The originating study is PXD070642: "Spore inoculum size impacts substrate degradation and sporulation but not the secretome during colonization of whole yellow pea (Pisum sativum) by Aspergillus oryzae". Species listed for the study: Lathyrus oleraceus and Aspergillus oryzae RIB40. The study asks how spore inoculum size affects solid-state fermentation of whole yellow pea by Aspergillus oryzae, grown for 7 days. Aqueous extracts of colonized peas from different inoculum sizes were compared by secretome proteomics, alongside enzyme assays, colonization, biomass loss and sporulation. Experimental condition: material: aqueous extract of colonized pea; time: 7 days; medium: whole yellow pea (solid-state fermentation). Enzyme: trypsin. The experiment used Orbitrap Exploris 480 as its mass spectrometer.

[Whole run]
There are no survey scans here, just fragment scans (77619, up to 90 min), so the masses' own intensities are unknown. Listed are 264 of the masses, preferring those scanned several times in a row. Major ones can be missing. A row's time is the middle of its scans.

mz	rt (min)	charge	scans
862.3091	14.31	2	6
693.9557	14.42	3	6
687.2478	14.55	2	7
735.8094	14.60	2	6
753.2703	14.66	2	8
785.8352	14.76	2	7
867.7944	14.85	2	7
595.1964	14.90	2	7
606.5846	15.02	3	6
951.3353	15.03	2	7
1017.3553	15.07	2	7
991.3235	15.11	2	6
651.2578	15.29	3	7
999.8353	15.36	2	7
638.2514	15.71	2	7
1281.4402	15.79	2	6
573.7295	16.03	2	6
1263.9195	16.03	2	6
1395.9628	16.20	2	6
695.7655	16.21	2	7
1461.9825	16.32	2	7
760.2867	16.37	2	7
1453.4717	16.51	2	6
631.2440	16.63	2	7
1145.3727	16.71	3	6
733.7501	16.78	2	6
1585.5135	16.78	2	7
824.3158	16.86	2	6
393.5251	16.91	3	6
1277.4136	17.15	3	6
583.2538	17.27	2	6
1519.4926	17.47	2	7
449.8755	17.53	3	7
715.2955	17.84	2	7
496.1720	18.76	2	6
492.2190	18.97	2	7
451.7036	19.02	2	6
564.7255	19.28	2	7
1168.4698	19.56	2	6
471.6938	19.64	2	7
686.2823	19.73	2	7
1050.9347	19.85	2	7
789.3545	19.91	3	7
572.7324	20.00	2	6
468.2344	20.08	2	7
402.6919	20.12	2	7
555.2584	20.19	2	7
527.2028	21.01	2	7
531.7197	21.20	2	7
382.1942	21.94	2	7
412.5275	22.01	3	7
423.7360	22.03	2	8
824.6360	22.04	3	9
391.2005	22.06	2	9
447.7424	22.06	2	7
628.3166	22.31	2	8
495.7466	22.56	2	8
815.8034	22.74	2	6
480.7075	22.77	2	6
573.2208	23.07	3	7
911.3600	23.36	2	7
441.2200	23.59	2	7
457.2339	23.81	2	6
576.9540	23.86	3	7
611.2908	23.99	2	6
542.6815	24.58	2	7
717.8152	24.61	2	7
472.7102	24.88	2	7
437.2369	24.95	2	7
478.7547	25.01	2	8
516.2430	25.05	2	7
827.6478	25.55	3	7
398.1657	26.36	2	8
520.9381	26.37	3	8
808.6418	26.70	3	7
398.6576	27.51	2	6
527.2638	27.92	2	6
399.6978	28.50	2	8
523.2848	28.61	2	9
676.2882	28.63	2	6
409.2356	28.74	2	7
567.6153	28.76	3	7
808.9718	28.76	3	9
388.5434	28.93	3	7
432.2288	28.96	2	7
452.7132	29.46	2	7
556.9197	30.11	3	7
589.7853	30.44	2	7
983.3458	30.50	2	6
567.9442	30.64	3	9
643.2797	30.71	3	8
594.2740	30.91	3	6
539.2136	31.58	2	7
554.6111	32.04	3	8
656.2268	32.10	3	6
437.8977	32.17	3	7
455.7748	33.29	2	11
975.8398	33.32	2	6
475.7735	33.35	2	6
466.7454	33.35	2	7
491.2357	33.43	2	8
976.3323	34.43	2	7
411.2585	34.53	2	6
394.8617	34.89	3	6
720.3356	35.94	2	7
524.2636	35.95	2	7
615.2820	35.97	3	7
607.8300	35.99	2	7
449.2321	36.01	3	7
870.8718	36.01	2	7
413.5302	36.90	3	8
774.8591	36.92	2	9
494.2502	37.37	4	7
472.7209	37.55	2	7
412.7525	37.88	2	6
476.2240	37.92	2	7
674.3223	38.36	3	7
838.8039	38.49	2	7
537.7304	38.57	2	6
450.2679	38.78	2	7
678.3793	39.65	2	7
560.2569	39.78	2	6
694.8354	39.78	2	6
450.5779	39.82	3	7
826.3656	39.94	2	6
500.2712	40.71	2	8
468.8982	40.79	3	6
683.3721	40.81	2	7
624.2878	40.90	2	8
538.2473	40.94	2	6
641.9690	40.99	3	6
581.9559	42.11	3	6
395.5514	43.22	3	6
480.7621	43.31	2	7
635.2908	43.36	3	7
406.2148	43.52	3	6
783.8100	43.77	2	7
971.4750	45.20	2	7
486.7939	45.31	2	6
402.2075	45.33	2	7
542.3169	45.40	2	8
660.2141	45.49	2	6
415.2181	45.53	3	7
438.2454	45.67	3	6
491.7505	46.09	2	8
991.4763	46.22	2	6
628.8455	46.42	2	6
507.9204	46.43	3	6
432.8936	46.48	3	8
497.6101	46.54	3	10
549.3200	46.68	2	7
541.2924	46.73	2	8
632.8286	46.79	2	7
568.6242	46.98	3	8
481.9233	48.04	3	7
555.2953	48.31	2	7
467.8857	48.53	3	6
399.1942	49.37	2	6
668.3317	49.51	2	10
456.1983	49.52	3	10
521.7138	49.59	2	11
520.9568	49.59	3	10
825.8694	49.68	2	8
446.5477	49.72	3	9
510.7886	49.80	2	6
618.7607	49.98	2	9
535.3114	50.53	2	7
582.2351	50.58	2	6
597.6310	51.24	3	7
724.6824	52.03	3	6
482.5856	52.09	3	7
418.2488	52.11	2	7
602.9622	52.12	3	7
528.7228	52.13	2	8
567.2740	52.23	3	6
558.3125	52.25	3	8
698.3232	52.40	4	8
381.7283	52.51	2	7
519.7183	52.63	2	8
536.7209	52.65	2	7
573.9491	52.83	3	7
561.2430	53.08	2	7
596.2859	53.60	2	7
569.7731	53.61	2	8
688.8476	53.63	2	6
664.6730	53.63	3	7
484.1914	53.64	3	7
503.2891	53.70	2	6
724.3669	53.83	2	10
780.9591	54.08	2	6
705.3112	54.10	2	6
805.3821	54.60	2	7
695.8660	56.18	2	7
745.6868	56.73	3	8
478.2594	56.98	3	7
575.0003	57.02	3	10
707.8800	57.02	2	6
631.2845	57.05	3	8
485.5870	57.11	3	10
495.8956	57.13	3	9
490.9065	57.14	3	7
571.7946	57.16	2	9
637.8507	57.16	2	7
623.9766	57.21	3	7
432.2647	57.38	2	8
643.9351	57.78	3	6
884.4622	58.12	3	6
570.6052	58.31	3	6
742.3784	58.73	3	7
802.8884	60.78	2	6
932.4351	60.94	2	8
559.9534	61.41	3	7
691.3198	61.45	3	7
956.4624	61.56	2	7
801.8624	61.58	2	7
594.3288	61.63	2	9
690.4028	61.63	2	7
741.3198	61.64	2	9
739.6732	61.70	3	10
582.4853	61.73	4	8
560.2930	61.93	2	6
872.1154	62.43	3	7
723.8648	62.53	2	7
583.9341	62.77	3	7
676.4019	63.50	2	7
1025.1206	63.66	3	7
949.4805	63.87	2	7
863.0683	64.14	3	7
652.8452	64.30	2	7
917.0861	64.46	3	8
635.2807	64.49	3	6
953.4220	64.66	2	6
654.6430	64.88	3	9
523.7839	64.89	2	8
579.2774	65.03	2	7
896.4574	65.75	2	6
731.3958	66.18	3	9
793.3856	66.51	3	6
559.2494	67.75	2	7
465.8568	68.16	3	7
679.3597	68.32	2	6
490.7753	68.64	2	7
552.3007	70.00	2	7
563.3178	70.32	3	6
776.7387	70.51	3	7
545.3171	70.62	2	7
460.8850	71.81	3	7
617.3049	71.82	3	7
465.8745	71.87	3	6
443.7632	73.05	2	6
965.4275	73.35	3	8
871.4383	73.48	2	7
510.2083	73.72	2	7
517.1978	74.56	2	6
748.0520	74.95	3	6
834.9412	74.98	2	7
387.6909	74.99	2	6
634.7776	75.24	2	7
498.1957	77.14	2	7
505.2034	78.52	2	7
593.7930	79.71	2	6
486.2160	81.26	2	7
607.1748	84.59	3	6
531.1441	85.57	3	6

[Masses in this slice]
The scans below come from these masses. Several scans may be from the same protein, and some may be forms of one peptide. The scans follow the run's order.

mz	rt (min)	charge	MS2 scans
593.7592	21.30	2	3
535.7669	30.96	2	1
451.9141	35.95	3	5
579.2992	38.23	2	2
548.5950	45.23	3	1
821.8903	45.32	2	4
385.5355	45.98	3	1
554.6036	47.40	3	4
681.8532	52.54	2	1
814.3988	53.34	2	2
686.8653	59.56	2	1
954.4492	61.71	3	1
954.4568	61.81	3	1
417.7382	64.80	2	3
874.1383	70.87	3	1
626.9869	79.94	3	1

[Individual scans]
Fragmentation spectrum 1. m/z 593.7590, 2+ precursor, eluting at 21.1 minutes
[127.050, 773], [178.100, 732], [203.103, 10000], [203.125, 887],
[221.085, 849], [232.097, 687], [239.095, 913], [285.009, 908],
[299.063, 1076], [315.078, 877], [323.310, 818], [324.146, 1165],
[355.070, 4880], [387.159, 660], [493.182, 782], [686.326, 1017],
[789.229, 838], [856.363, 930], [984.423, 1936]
Peaks accounted for:
203.103,y2 +PS
324.146,b2 +WH
856.363,b8
984.423,b9 +Q
Sequences that fit:
1) WHTDGTSAQPS, more likely than not, 80%

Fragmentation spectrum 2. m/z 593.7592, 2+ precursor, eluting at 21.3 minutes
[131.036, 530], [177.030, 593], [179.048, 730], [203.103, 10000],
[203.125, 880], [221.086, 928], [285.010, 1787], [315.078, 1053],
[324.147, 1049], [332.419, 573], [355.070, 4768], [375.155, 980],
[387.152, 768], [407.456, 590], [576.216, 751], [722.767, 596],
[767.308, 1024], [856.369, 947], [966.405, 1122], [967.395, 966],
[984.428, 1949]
Peaks accounted for:
203.103,y2 +PS
324.147,b2 +WH
856.369,b8
984.428,b9 +Q
767.308,b7-H2O
966.405,b9-H2O
967.395,b9-NH3
Sequences that fit:
1) WHTDGTSAQPS, more likely than not, 80%

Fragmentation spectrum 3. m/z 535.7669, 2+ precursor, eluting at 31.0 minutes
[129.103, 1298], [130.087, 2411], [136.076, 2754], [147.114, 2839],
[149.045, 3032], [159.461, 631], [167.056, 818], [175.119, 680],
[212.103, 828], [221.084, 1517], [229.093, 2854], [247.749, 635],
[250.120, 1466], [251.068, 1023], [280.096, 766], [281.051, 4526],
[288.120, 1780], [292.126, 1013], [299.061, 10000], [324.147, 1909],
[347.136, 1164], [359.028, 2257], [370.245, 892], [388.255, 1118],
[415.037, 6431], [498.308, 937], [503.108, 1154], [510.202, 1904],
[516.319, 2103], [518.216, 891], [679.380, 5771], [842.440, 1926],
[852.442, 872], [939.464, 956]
Peaks accounted for:
147.114,y1 +K
388.255,y3 +QL
516.319,y4 +Q
679.380,y5 +Y
842.440,y6 +Y
229.093,b3 +GGN
129.103,y1-H2O
130.087,y1-NH3
370.245,y3-H2O
498.308,y4-H2O
939.464,y7-NH3
136.076,imm Y
Sequences that fit:
1) GGNYYQQLK, almost certain, 99%

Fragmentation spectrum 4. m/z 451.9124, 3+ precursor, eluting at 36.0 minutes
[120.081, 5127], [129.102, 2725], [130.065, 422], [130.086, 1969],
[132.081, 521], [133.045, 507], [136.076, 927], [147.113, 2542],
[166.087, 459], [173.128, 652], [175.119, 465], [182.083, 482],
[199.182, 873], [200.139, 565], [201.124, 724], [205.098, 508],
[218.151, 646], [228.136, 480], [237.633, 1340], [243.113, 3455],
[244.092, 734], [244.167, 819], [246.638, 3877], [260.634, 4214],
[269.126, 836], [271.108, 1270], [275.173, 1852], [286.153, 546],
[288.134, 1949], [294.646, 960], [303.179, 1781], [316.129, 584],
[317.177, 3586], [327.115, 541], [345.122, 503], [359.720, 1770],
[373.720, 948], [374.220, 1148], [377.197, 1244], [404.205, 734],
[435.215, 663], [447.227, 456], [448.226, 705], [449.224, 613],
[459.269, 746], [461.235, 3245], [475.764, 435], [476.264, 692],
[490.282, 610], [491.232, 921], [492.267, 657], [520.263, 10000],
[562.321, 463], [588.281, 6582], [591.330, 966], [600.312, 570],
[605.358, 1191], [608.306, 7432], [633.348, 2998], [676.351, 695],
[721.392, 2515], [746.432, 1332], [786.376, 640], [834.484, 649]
Peaks accounted for:
147.113,y1 +K
218.151,y2 +A
275.173,y3 +G
461.235,y5 +GE
608.306,y6 +F
721.392,y7 +I
834.484,y8 +L
286.153,b2 +ER
520.263,b4 +PH
260.634,b4 2+
633.348,b5 +L
317.177,b5 2+
746.432,b6 +I
373.720,b6 2+
475.764,b8 2+ +FG
129.102,y1-H2O
130.086,y1-NH3
200.139,y2-H2O
201.124,y2-NH3
269.126,b2-NH3
492.267,a4
205.098,internal-FG
244.092,internal-GEG
447.227,internal-IFGE
120.081,imm F
Sequences that fit:
1) ERPHLIFGEGAK, almost certain, 98%

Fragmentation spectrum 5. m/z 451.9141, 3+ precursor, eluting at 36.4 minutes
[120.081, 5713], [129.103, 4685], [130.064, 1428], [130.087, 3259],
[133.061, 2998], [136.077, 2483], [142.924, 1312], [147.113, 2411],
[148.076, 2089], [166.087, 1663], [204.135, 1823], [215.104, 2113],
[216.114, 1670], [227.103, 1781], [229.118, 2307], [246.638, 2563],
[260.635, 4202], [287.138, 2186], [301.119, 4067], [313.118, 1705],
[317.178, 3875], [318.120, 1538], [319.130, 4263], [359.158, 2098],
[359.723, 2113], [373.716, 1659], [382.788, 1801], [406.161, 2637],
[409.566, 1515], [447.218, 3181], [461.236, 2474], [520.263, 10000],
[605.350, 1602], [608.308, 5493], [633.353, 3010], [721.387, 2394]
The same precursor as scan 4 and at about the same time. Shared peaks include that scan's b4 2+, b5, b5 2+, b6 2+, y1, y5, y6 and y7.
Peaks accounted for:
147.113,y1 +K
461.236,y5
608.308,y6 +F
721.387,y7 +I
520.263,b4
260.635,b4 2+
633.353,b5 +L
317.178,b5 2+
373.716,b6 2+ +I
129.103,y1-H2O
130.087,y1-NH3
605.350,a5
120.081,imm F
Sequences that fit:
1) ERPHLIFGEGAK, highly likely, 90%

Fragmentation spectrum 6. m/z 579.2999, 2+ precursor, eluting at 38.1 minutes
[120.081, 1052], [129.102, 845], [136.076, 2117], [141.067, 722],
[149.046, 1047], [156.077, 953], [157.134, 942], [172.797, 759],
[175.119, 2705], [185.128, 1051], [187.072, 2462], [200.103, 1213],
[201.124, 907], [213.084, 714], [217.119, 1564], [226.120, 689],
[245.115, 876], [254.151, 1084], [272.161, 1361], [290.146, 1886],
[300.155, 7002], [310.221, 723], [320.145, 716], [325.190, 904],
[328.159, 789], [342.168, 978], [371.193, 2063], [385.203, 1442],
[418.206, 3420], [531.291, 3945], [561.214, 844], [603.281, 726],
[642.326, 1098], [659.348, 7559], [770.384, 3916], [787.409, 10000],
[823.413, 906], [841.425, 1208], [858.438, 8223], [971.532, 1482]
Peaks accounted for:
175.119,y1 +R
290.146,y2 +D
418.206,y3 +Q
531.291,y4 +L
659.348,y5 +Q
787.409,y6 +Q
858.438,y7 +A
971.532,y8 +L
187.072,b2 +AD
300.155,b3 +L
371.193,b4 +A
642.326,y5-NH3
770.384,y6-NH3
385.203,y6-H2O 2+
841.425,y7-NH3
272.161,a3
157.134,internal-LA-CO
185.128,internal-LA
200.103,internal-AQ
Sequences that fit:
1) ADLAQQLQDR, almost certain, 99%

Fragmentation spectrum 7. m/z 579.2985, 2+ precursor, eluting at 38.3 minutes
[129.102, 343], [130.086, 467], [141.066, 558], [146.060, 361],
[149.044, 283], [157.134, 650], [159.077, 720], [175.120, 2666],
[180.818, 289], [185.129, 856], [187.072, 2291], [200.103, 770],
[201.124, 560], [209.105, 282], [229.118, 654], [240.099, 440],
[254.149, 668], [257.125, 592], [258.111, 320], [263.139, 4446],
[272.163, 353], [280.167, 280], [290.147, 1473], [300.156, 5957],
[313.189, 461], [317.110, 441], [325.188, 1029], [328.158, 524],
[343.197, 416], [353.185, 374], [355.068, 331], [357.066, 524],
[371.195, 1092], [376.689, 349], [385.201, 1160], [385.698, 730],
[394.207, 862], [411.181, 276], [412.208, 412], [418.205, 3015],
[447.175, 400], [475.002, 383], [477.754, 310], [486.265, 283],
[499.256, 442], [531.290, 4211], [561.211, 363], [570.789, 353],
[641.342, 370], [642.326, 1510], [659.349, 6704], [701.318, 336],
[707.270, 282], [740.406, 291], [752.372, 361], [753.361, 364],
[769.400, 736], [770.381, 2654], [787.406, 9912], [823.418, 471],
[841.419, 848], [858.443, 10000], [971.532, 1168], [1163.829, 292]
The same precursor as scan 6 and at about the same time. Shared peaks include scan 6's y1, y2, y3, y4, y5, y6, y7 and y8.
Peaks accounted for:
175.120,y1 +R
290.147,y2 +D
418.205,y3 +Q
531.290,y4 +L
659.349,y5 +Q
787.406,y6 +Q
394.207,y6 2+
858.443,y7 +A
971.532,y8 +L
486.265,y8 2+
187.072,b2 +AD
300.156,b3 +L
371.195,b4 +A
499.256,b5 +Q
641.342,y5-H2O
642.326,y5-NH3
769.400,y6-H2O
770.381,y6-NH3
385.201,y6-H2O 2+
385.698,y6-NH3 2+
841.419,y7-NH3
477.754,y8-NH3 2+
353.185,b4-H2O
159.077,a2
272.163,a3
343.197,a4
570.789,prec-NH3 2+
157.134,internal-LA-CO
185.129,internal-LA
200.103,internal-AQ
201.124,internal-DL-CO
229.118,internal-DL
257.125,internal-QQ
313.189,internal-LAQ
Sequences that fit:
1) ADLAQQLQDR, almost certain, 99%

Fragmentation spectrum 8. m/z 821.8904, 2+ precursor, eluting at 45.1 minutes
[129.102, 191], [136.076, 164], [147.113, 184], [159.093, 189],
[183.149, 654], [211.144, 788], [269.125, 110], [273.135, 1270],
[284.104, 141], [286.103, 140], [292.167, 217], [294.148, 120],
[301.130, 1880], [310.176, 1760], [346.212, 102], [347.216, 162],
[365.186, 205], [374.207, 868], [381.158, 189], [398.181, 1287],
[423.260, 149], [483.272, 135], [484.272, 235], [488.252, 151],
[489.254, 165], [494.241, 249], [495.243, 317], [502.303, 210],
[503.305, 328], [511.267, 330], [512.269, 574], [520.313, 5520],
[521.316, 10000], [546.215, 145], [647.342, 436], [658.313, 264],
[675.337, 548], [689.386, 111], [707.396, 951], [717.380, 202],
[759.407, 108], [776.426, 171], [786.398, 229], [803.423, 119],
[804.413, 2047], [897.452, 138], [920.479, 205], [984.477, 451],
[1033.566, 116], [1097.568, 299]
Peaks accounted for:
147.113,y1 +K
294.148,y2 +M(ox)
365.186,y3 +A
897.452,y8
984.477,y9 +S
1097.568,y10 +L
546.215,b5
129.102,y1-H2O
920.479,y9-CH4SO
1033.566,y10-CH4SO
286.103,b3-H2O
136.076,imm Y
Sequences that fit:
1) DSTNQLSGYQALAM(ox)K, highly likely, 90%

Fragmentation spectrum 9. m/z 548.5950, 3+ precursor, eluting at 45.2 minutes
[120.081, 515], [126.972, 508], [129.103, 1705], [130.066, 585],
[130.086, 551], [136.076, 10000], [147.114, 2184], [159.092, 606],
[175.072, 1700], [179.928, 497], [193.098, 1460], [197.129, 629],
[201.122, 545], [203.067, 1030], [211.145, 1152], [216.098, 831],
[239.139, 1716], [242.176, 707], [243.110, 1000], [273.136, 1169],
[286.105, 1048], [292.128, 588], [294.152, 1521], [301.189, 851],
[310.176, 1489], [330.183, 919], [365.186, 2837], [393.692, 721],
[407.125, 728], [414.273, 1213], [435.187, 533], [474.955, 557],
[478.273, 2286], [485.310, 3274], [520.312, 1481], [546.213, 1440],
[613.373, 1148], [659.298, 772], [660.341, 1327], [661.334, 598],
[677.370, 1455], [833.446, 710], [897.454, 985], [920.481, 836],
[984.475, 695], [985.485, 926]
Peaks accounted for:
147.114,y1 +K
294.152,y2 +M(ox)
365.186,y3 +A
478.273,y4 +L
677.370,y6 +QA
897.454,y8 +GY
984.475,y9 +S
203.067,b2 +DS
546.213,b5 +TNQ
659.298,b6 +L
129.103,y1-H2O
130.086,y1-NH3
301.189,y3-CH4SO
414.273,y4-CH4SO
485.310,y5-CH4SO
613.373,y6-CH4SO
660.341,y6-NH3
920.481,y9-CH4SO
661.334,y12-H2O 2+
286.105,b3-H2O
175.072,a2
216.098,internal-TN
243.110,internal-NQ
292.128,internal-YQ
136.076,imm Y
985.485,y9 isotope
Sequences that fit:
1) DSTNQLSGYQALAM(ox)K via the M+1 peak, almost certain, 99%

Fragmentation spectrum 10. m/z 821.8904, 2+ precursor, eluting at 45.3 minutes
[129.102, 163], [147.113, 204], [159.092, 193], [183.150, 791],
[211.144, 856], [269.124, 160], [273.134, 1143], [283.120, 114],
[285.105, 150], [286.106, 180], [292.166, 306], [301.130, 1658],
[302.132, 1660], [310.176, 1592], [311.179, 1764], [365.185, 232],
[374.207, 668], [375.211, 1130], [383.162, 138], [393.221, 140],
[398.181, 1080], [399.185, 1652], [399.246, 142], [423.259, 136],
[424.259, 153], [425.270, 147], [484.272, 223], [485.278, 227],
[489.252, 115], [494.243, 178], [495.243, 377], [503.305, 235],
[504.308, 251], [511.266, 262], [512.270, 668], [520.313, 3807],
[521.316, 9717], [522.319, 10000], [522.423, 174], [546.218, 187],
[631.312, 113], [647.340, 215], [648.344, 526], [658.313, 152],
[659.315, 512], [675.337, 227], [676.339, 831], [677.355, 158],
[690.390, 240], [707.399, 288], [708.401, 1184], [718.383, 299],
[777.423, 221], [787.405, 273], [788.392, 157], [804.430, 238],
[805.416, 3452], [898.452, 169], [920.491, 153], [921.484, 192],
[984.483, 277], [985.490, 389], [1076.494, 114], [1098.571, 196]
Same precursor as scan 8 and at about the same time. The peaks in common include that scan's b5, y1, y3 and y9.
Peaks accounted for:
147.113,y1 +K
365.185,y3 +AM(ox)
677.355,y6 +QAL
984.483,y9 +SGY
546.218,b5
129.102,y1-H2O
920.491,y9-CH4SO
286.106,b3-H2O
Sequences that fit:
1) DSTNQLSGYQALAM(ox)K, highly likely, 90%

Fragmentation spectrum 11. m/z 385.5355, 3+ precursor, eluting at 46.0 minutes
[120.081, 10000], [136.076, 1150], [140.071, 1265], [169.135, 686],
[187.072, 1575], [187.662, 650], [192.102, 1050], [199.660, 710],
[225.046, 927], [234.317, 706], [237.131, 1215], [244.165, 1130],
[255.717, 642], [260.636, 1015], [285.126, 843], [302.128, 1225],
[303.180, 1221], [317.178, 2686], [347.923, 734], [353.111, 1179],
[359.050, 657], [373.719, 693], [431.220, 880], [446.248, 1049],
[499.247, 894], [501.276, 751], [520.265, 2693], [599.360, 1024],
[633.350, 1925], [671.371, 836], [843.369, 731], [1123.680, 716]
Against scan 4, this peptide measures about 199.13 Da lighter. The peaks in common include scan 4's b4, b4 2+, b5, b5 2+ and b6 2+.
Peaks accounted for:
520.265,b4
260.636,b4 2+
633.350,b5 +L
317.178,b5 2+
373.719,b6 2+ +I
187.072,y2-H2O
120.081,imm F
Sequences that fit:
1) ERPHLIFGEG, more likely than not, 70%

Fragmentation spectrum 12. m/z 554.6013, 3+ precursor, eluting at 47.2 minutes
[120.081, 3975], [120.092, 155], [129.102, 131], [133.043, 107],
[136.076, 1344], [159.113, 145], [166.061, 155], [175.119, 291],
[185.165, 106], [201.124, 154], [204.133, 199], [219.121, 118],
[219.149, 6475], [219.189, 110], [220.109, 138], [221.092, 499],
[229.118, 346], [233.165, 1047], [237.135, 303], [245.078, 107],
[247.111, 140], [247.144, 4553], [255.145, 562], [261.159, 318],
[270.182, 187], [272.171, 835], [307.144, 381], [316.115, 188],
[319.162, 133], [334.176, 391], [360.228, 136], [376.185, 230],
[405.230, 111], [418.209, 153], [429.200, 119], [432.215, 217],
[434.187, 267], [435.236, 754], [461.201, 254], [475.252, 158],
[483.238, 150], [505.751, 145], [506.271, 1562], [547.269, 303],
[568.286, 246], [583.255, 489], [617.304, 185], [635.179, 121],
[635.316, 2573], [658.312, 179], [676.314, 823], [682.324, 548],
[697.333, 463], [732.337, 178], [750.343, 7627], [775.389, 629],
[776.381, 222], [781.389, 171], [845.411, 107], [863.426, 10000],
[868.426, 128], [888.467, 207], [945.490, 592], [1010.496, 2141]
Peaks accounted for:
307.144,y2 +C(cam)K
583.255,y4 +FE
682.324,y5 +V
781.389,y6 +V
868.426,y7 +S
483.238,y8 2+ +P
237.135,b2 +VH
405.230,b4 +PA
568.286,b5 +Y
697.333,b6 +E
129.102,y1-H2O
219.121,b2-H2O
776.381,b7-H2O
120.081,imm F
133.043,imm C(cam)
136.076,imm Y
Sequences that fit:
1) VHPAYEPSVVFEC(cam)K, almost certain, 99%
Apparently also in the isolation window: YGLVEIDDGK (2+), giving y2 204.133, b2 221.092, y3 319.162, b3 334.176, y4 434.187, y5 547.269, y6 676.314, y7 775.389, y8 888.467, y9 945.490

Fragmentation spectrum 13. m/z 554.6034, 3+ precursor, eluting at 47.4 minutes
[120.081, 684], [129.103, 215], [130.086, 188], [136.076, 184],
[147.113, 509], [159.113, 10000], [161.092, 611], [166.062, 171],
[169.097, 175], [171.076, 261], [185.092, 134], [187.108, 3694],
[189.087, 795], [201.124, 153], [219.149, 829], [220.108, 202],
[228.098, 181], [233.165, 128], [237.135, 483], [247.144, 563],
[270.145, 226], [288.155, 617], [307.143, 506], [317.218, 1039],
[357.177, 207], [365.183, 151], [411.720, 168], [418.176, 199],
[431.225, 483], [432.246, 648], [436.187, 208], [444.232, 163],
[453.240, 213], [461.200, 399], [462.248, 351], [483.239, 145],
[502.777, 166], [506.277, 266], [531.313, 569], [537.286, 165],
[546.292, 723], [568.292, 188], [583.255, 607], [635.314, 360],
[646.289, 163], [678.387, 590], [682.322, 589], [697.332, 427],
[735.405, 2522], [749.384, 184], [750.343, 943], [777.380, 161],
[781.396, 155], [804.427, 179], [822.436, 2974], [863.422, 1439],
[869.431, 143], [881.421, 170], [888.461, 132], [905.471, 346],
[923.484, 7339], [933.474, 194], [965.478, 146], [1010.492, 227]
The same precursor as scan 12 and at about the same time. The peaks in common include that scan's b2, b5, b6, y2, y4, y5, y6 and y8 2+.
Peaks accounted for:
147.113,y1 +K
307.143,y2 +C(cam)
436.187,y3 +E
583.255,y4 +F
682.322,y5 +V
781.396,y6 +V
965.478,y8 +PS
483.239,y8 2+
237.135,b2 +VH
568.292,b5 +PAY
697.332,b6 +E
881.421,b8 +PS
129.103,y1-H2O
130.086,y1-NH3
418.176,y3-H2O
120.081,imm F
136.076,imm Y
Sequences that fit:
1) VHPAYEPSVVFEC(cam)K, highly likely, 90%
Apparently also in the isolation window: SVTSGFVDGIK (2+), giving b2 187.108, b3 288.155, y3 317.218, y4 432.246, y5 531.313, y6 678.387, y7 735.405, y8 822.436, y9 923.484

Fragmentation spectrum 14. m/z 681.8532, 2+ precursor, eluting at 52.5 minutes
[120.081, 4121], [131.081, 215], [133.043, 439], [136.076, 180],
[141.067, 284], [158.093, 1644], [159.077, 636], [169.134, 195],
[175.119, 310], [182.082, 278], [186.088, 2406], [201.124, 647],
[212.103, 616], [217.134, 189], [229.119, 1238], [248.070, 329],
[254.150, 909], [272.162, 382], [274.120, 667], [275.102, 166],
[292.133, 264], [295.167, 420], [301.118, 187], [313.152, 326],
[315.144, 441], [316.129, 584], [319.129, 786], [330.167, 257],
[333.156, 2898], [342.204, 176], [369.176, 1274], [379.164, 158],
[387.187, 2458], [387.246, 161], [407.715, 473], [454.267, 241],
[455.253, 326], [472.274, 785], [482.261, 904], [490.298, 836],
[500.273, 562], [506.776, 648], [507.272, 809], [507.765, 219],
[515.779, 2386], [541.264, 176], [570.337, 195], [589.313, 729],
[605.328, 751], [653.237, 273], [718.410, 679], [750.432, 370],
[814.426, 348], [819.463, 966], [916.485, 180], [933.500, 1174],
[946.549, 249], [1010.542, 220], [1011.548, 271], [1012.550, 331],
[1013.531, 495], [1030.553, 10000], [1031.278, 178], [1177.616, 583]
Peaks accounted for:
175.119,y1 +R
490.298,y4 +TTI
605.328,y5 +D
718.410,y6 +L
819.463,y7 +T
933.500,y8 +N
1030.553,y9 +P
515.779,y9 2+
1177.616,y10 +F
589.313,y10 2+
186.088,b2 +NA
333.156,b3 +F
1012.550,y9-H2O
1013.531,y9-NH3
506.776,y9-H2O 2+
315.144,b3-H2O
316.129,b3-NH3
158.093,a2
201.124,internal-LD-CO
212.103,internal-PN
229.119,internal-LD
313.152,internal-PNT
330.167,internal-TLD
541.264,internal-PNTLD
120.081,imm F
507.272,y9-H2O 2+ isotope
Sequences that fit:
1) NAFPNTLDTTIR, almost certain, 99%

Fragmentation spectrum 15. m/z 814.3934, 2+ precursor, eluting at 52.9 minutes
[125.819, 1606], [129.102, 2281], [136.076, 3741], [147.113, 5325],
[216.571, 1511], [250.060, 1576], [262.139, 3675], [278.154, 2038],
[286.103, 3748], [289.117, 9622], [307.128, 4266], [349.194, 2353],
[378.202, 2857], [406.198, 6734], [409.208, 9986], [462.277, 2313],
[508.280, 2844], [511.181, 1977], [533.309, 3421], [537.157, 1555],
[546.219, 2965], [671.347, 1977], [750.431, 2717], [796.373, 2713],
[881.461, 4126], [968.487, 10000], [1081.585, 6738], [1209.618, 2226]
Peaks accounted for:
147.113,y1 +K
278.154,y2 +M
349.194,y3 +A
462.277,y4 +L
533.309,y5 +A
881.461,y8 +GYQ
968.487,y9 +S
1081.585,y10 +L
1209.618,y11 +Q
546.219,b5
129.102,y1-H2O
286.103,b3-H2O
136.076,imm Y
Sequences that fit:
1) DSTNQLSGYQALAMK via the M+1 peak, almost certain, 99%

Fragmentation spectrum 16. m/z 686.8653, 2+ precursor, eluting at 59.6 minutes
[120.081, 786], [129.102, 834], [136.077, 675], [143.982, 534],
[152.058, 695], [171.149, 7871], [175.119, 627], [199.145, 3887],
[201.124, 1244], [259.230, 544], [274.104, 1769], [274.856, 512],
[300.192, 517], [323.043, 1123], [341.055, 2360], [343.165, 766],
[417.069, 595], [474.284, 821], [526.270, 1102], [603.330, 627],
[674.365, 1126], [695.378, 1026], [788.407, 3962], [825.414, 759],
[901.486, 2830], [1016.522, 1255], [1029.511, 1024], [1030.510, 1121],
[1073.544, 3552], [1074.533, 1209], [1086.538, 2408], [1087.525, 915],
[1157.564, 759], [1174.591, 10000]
Peaks accounted for:
175.119,y1 +R
474.284,y3 +WL
603.330,y4 +E
674.365,y5 +A
788.407,y6 +N
901.486,y7 +I
1016.522,y8 +D
1073.544,y9 +G
1174.591,y10 +T
199.145,b2 +VV
300.192,b3 +T
1157.564,y10-NH3
171.149,a2
201.124,internal-VT
274.104,internal-TGD
343.165,internal-DIN
Sequences that fit:
1) VVTGDINAEWLR, almost certain, 99%

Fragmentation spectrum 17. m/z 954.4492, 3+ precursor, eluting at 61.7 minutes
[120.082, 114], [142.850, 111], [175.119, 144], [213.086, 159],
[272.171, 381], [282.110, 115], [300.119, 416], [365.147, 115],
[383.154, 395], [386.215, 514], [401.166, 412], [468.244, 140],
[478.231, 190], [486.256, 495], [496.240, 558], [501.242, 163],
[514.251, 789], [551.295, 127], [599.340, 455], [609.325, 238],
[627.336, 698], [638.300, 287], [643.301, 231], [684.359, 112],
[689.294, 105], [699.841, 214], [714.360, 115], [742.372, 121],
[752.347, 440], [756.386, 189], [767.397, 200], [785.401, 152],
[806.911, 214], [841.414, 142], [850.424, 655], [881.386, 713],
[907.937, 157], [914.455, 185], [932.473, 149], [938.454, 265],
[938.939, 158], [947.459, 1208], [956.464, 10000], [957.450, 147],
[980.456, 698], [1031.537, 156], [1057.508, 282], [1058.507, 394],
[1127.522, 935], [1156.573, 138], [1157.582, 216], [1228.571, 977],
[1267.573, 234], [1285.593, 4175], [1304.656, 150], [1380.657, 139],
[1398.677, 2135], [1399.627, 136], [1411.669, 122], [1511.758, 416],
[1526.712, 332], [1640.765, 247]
Peaks accounted for:
175.119,y1 +R
551.295,y4 +TFQ
714.360,y5 +Y
956.464,y7 +NQ
1057.508,y8 +T
1156.573,y9 +V
1267.573,y21 2+
742.372,b7
938.454,y7-H2O
689.294,internal-PTFNND
120.082,imm F
Sequences that fit:
1) VLDAQSQPTFNNDQFVTNQYTFQR, highly likely, 85%

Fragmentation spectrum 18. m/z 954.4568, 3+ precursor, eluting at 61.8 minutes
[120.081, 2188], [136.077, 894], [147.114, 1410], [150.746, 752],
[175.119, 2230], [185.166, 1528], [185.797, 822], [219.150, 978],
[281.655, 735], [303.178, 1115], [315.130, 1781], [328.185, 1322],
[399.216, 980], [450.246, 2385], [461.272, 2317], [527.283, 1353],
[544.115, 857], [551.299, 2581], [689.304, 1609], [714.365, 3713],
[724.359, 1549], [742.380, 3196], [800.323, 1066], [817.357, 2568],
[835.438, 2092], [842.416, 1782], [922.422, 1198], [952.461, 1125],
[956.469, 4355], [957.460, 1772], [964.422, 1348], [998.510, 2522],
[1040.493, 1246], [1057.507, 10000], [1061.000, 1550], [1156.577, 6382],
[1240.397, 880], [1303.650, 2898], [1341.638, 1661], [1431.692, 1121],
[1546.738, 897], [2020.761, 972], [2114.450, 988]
Same precursor as scan 17 and at about the same time. Recurring here: scan 17's b7, y1, y4, y5, y7, y8 and y9.
Peaks accounted for:
175.119,y1 +R
303.178,y2 +Q
450.246,y3 +F
551.299,y4 +T
714.365,y5 +Y
842.416,y6 +Q
956.469,y7 +N
1057.507,y8 +T
1156.577,y9 +V
1303.650,y10 +F
1431.692,y11 +Q
1546.738,y12 +D
328.185,b3 +VLD
399.216,b4 +A
527.283,b5 +Q
742.380,b7 +SQ
1040.493,y8-NH3
724.359,b7-H2O
185.166,a2
315.130,internal-DAQ
120.081,imm F
136.077,imm Y
Sequences that fit:
1) VLDAQSQPTFNNDQFVTNQYTFQR, almost certain, 99%

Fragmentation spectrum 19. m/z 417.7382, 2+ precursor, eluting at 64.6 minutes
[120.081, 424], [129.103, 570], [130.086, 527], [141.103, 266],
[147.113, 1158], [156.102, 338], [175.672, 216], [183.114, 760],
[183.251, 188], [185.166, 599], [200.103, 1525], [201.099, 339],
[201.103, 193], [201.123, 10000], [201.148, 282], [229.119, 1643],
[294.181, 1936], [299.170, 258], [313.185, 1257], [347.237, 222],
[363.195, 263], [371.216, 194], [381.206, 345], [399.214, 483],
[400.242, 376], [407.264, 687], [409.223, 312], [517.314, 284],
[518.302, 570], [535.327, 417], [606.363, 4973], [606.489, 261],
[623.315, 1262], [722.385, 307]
Peaks accounted for:
147.113,y1 +K
294.181,y2 +F
407.264,y3 +L
535.327,y4 +Q
606.363,y5 +A
229.119,b2 +DL
129.103,y1-H2O
130.086,y1-NH3
517.314,y4-H2O
518.302,y4-NH3
201.123,a2
409.223,prec-NH3 2+
200.103,internal-AQ
313.185,internal-LAQ
120.081,imm F
Sequences that fit:
1) DLAQLFK, almost certain, 98%

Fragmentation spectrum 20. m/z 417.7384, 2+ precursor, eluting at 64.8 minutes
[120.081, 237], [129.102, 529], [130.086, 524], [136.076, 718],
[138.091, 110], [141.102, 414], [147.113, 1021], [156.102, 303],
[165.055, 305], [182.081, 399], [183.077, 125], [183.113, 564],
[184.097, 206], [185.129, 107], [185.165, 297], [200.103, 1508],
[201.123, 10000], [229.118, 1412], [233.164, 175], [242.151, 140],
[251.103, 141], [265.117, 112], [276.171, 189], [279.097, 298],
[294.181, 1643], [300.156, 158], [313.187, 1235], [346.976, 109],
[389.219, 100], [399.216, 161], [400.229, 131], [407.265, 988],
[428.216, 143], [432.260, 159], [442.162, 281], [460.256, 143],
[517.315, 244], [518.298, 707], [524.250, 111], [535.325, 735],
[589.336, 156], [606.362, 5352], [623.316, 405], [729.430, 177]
The same precursor as scan 19 and at about the same time. Shared peaks include that scan's b2, y1, y2, y3, y4 and y5.
Peaks accounted for:
147.113,y1 +K
294.181,y2 +F
407.265,y3 +L
535.325,y4 +Q
606.362,y5 +A
229.118,b2 +DL
300.156,b3 +A
428.216,b4 +Q
129.102,y1-H2O
130.086,y1-NH3
276.171,y2-H2O
517.315,y4-H2O
518.298,y4-NH3
589.336,y5-NH3
201.123,a2
185.129,internal-LA
200.103,internal-AQ
242.151,internal-QL
313.187,internal-LAQ
389.219,internal-QLF
460.256,internal-AQLF
120.081,imm F
Sequences that fit:
1) DLAQLFK, almost certain, 99%

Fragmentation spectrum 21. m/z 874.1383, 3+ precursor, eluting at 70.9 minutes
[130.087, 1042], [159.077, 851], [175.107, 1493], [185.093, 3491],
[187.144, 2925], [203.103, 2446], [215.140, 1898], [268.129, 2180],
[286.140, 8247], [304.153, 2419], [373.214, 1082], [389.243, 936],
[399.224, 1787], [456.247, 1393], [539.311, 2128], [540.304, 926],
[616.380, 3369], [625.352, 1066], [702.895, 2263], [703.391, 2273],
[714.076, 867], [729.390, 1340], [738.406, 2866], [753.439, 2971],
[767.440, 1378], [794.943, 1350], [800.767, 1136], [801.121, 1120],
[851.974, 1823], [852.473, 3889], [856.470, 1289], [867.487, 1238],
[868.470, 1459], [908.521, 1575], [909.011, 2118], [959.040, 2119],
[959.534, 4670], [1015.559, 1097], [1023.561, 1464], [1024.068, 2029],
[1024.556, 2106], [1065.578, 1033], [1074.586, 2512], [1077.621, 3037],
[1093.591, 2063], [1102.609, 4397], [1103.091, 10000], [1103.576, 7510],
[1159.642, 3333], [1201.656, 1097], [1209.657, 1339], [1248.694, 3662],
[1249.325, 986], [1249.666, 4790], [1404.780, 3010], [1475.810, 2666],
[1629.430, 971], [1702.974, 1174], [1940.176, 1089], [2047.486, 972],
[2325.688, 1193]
Peaks accounted for:
616.380,y6
753.439,y7 +H
867.487,y8 +N
1077.621,y10 +PL
539.311,y10 2+
1248.694,y12 +GN
1404.780,y14 +GV
702.895,y14 2+
1475.810,y15 +A
738.406,y15 2+
794.943,y16 2+ +L
851.974,y17 2+ +N
908.521,y18 2+ +L
959.040,y19 2+ +T
1023.561,y20 2+ +E
1102.609,y22 2+ +GT
1209.657,y24 2+ +TL
203.103,b2 +TT
304.153,b3 +T
729.390,y15-H2O 2+
1065.578,y21-NH3 2+
1093.591,y22-H2O 2+
185.093,b2-H2O
286.140,b3-H2O
399.224,b4-H2O
456.247,b5-H2O
175.107,a2
868.470,prec-NH3 3+
159.077,internal-GT
187.144,internal-TL-CO
215.140,internal-TL
703.391,y14 2+ isotope
959.534,y19 2+ isotope
1024.068,y20 2+ isotope
Sequences that fit:
1) TTTLGTETLNLAGVGNPLNHGTGLIR, almost certain, 99%

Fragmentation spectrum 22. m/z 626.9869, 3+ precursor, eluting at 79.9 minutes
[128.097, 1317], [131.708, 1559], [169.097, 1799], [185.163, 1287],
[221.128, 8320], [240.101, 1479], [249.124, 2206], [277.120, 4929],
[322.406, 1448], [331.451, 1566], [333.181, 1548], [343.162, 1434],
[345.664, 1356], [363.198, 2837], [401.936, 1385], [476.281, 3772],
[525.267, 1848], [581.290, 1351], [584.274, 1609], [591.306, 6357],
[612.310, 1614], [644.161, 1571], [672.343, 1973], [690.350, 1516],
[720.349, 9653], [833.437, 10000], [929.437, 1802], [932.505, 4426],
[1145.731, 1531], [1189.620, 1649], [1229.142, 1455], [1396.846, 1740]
Peaks accounted for:
363.198,y3 +TSR
476.281,y4 +I
591.306,y5 +D
720.349,y6 +E
833.437,y7 +I
932.505,y8 +V
1189.620,y10 +EQ
249.124,b2 +TF
690.350,b7
672.343,b7-H2O
929.437,b9-H2O
221.128,a2
169.097,internal-PA
343.162,internal-SSPA
525.267,internal-PAVEQ
Sequences that fit:
1) TFSSPAVEQVIEDITSR, almost certain, 99%

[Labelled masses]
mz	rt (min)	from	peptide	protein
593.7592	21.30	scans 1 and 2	WHTDGTSAQPS (uncertain)	DNA, SC102 (Q2UB14), if the peptide is right
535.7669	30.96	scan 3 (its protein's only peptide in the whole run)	GGNYYQQLK	DNA, SC003 (Q2UKC7) (rests on one peptide)
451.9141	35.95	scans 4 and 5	ERPHLIFGEGAK	DNA, SC102 (Q2UB14)
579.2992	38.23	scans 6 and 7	ADLAQQLQDR	DNA, SC102 (Q2UB14)
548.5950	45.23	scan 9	DSTNQLSGYQALAM(ox)K via the M+1 peak	DNA, SC102 (Q2UB14)
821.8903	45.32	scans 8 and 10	DSTNQLSGYQALAM(ox)K	DNA, SC102 (Q2UB14)
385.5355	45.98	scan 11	ERPHLIFGEG (uncertain)	DNA, SC102 (Q2UB14), if the peptide is right
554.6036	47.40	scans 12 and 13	VHPAYEPSVVFEC(cam)K	DNA, SC102 (Q2UB14)
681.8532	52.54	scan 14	NAFPNTLDTTIR	DNA, SC102 (Q2UB14)
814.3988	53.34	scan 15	DSTNQLSGYQALAMK via the M+1 peak	DNA, SC102 (Q2UB14)
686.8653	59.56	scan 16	VVTGDINAEWLR	DNA, SC102 (Q2UB14)
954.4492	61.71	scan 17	VLDAQSQPTFNNDQFVTNQYTFQR	DNA, SC102 (Q2UB14)
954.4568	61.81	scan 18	VLDAQSQPTFNNDQFVTNQYTFQR	DNA, SC102 (Q2UB14)
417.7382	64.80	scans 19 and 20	DLAQLFK	DNA, SC102 (Q2UB14)
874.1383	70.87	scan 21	TTTLGTETLNLAGVGNPLNHGTGLIR	DNA, SC102 (Q2UB14)
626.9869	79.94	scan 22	TFSSPAVEQVIEDITSR	DNA, SC102 (Q2UB14)

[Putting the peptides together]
- Scans 4, 5, 6, 7, 8, 9, 10, 12, 13, 14, 15, 16, 17, 18, 19, 20, 21 and 22: 10 peptides of DNA, SC102 (AO090102000152, Q2UB14). These scans cover residues 67-83, 88-106, 134-160, 207-220, 260-309, 349-358 and 521-532 of its 537 residues. Scans 1, 2 and 11 may belong here too.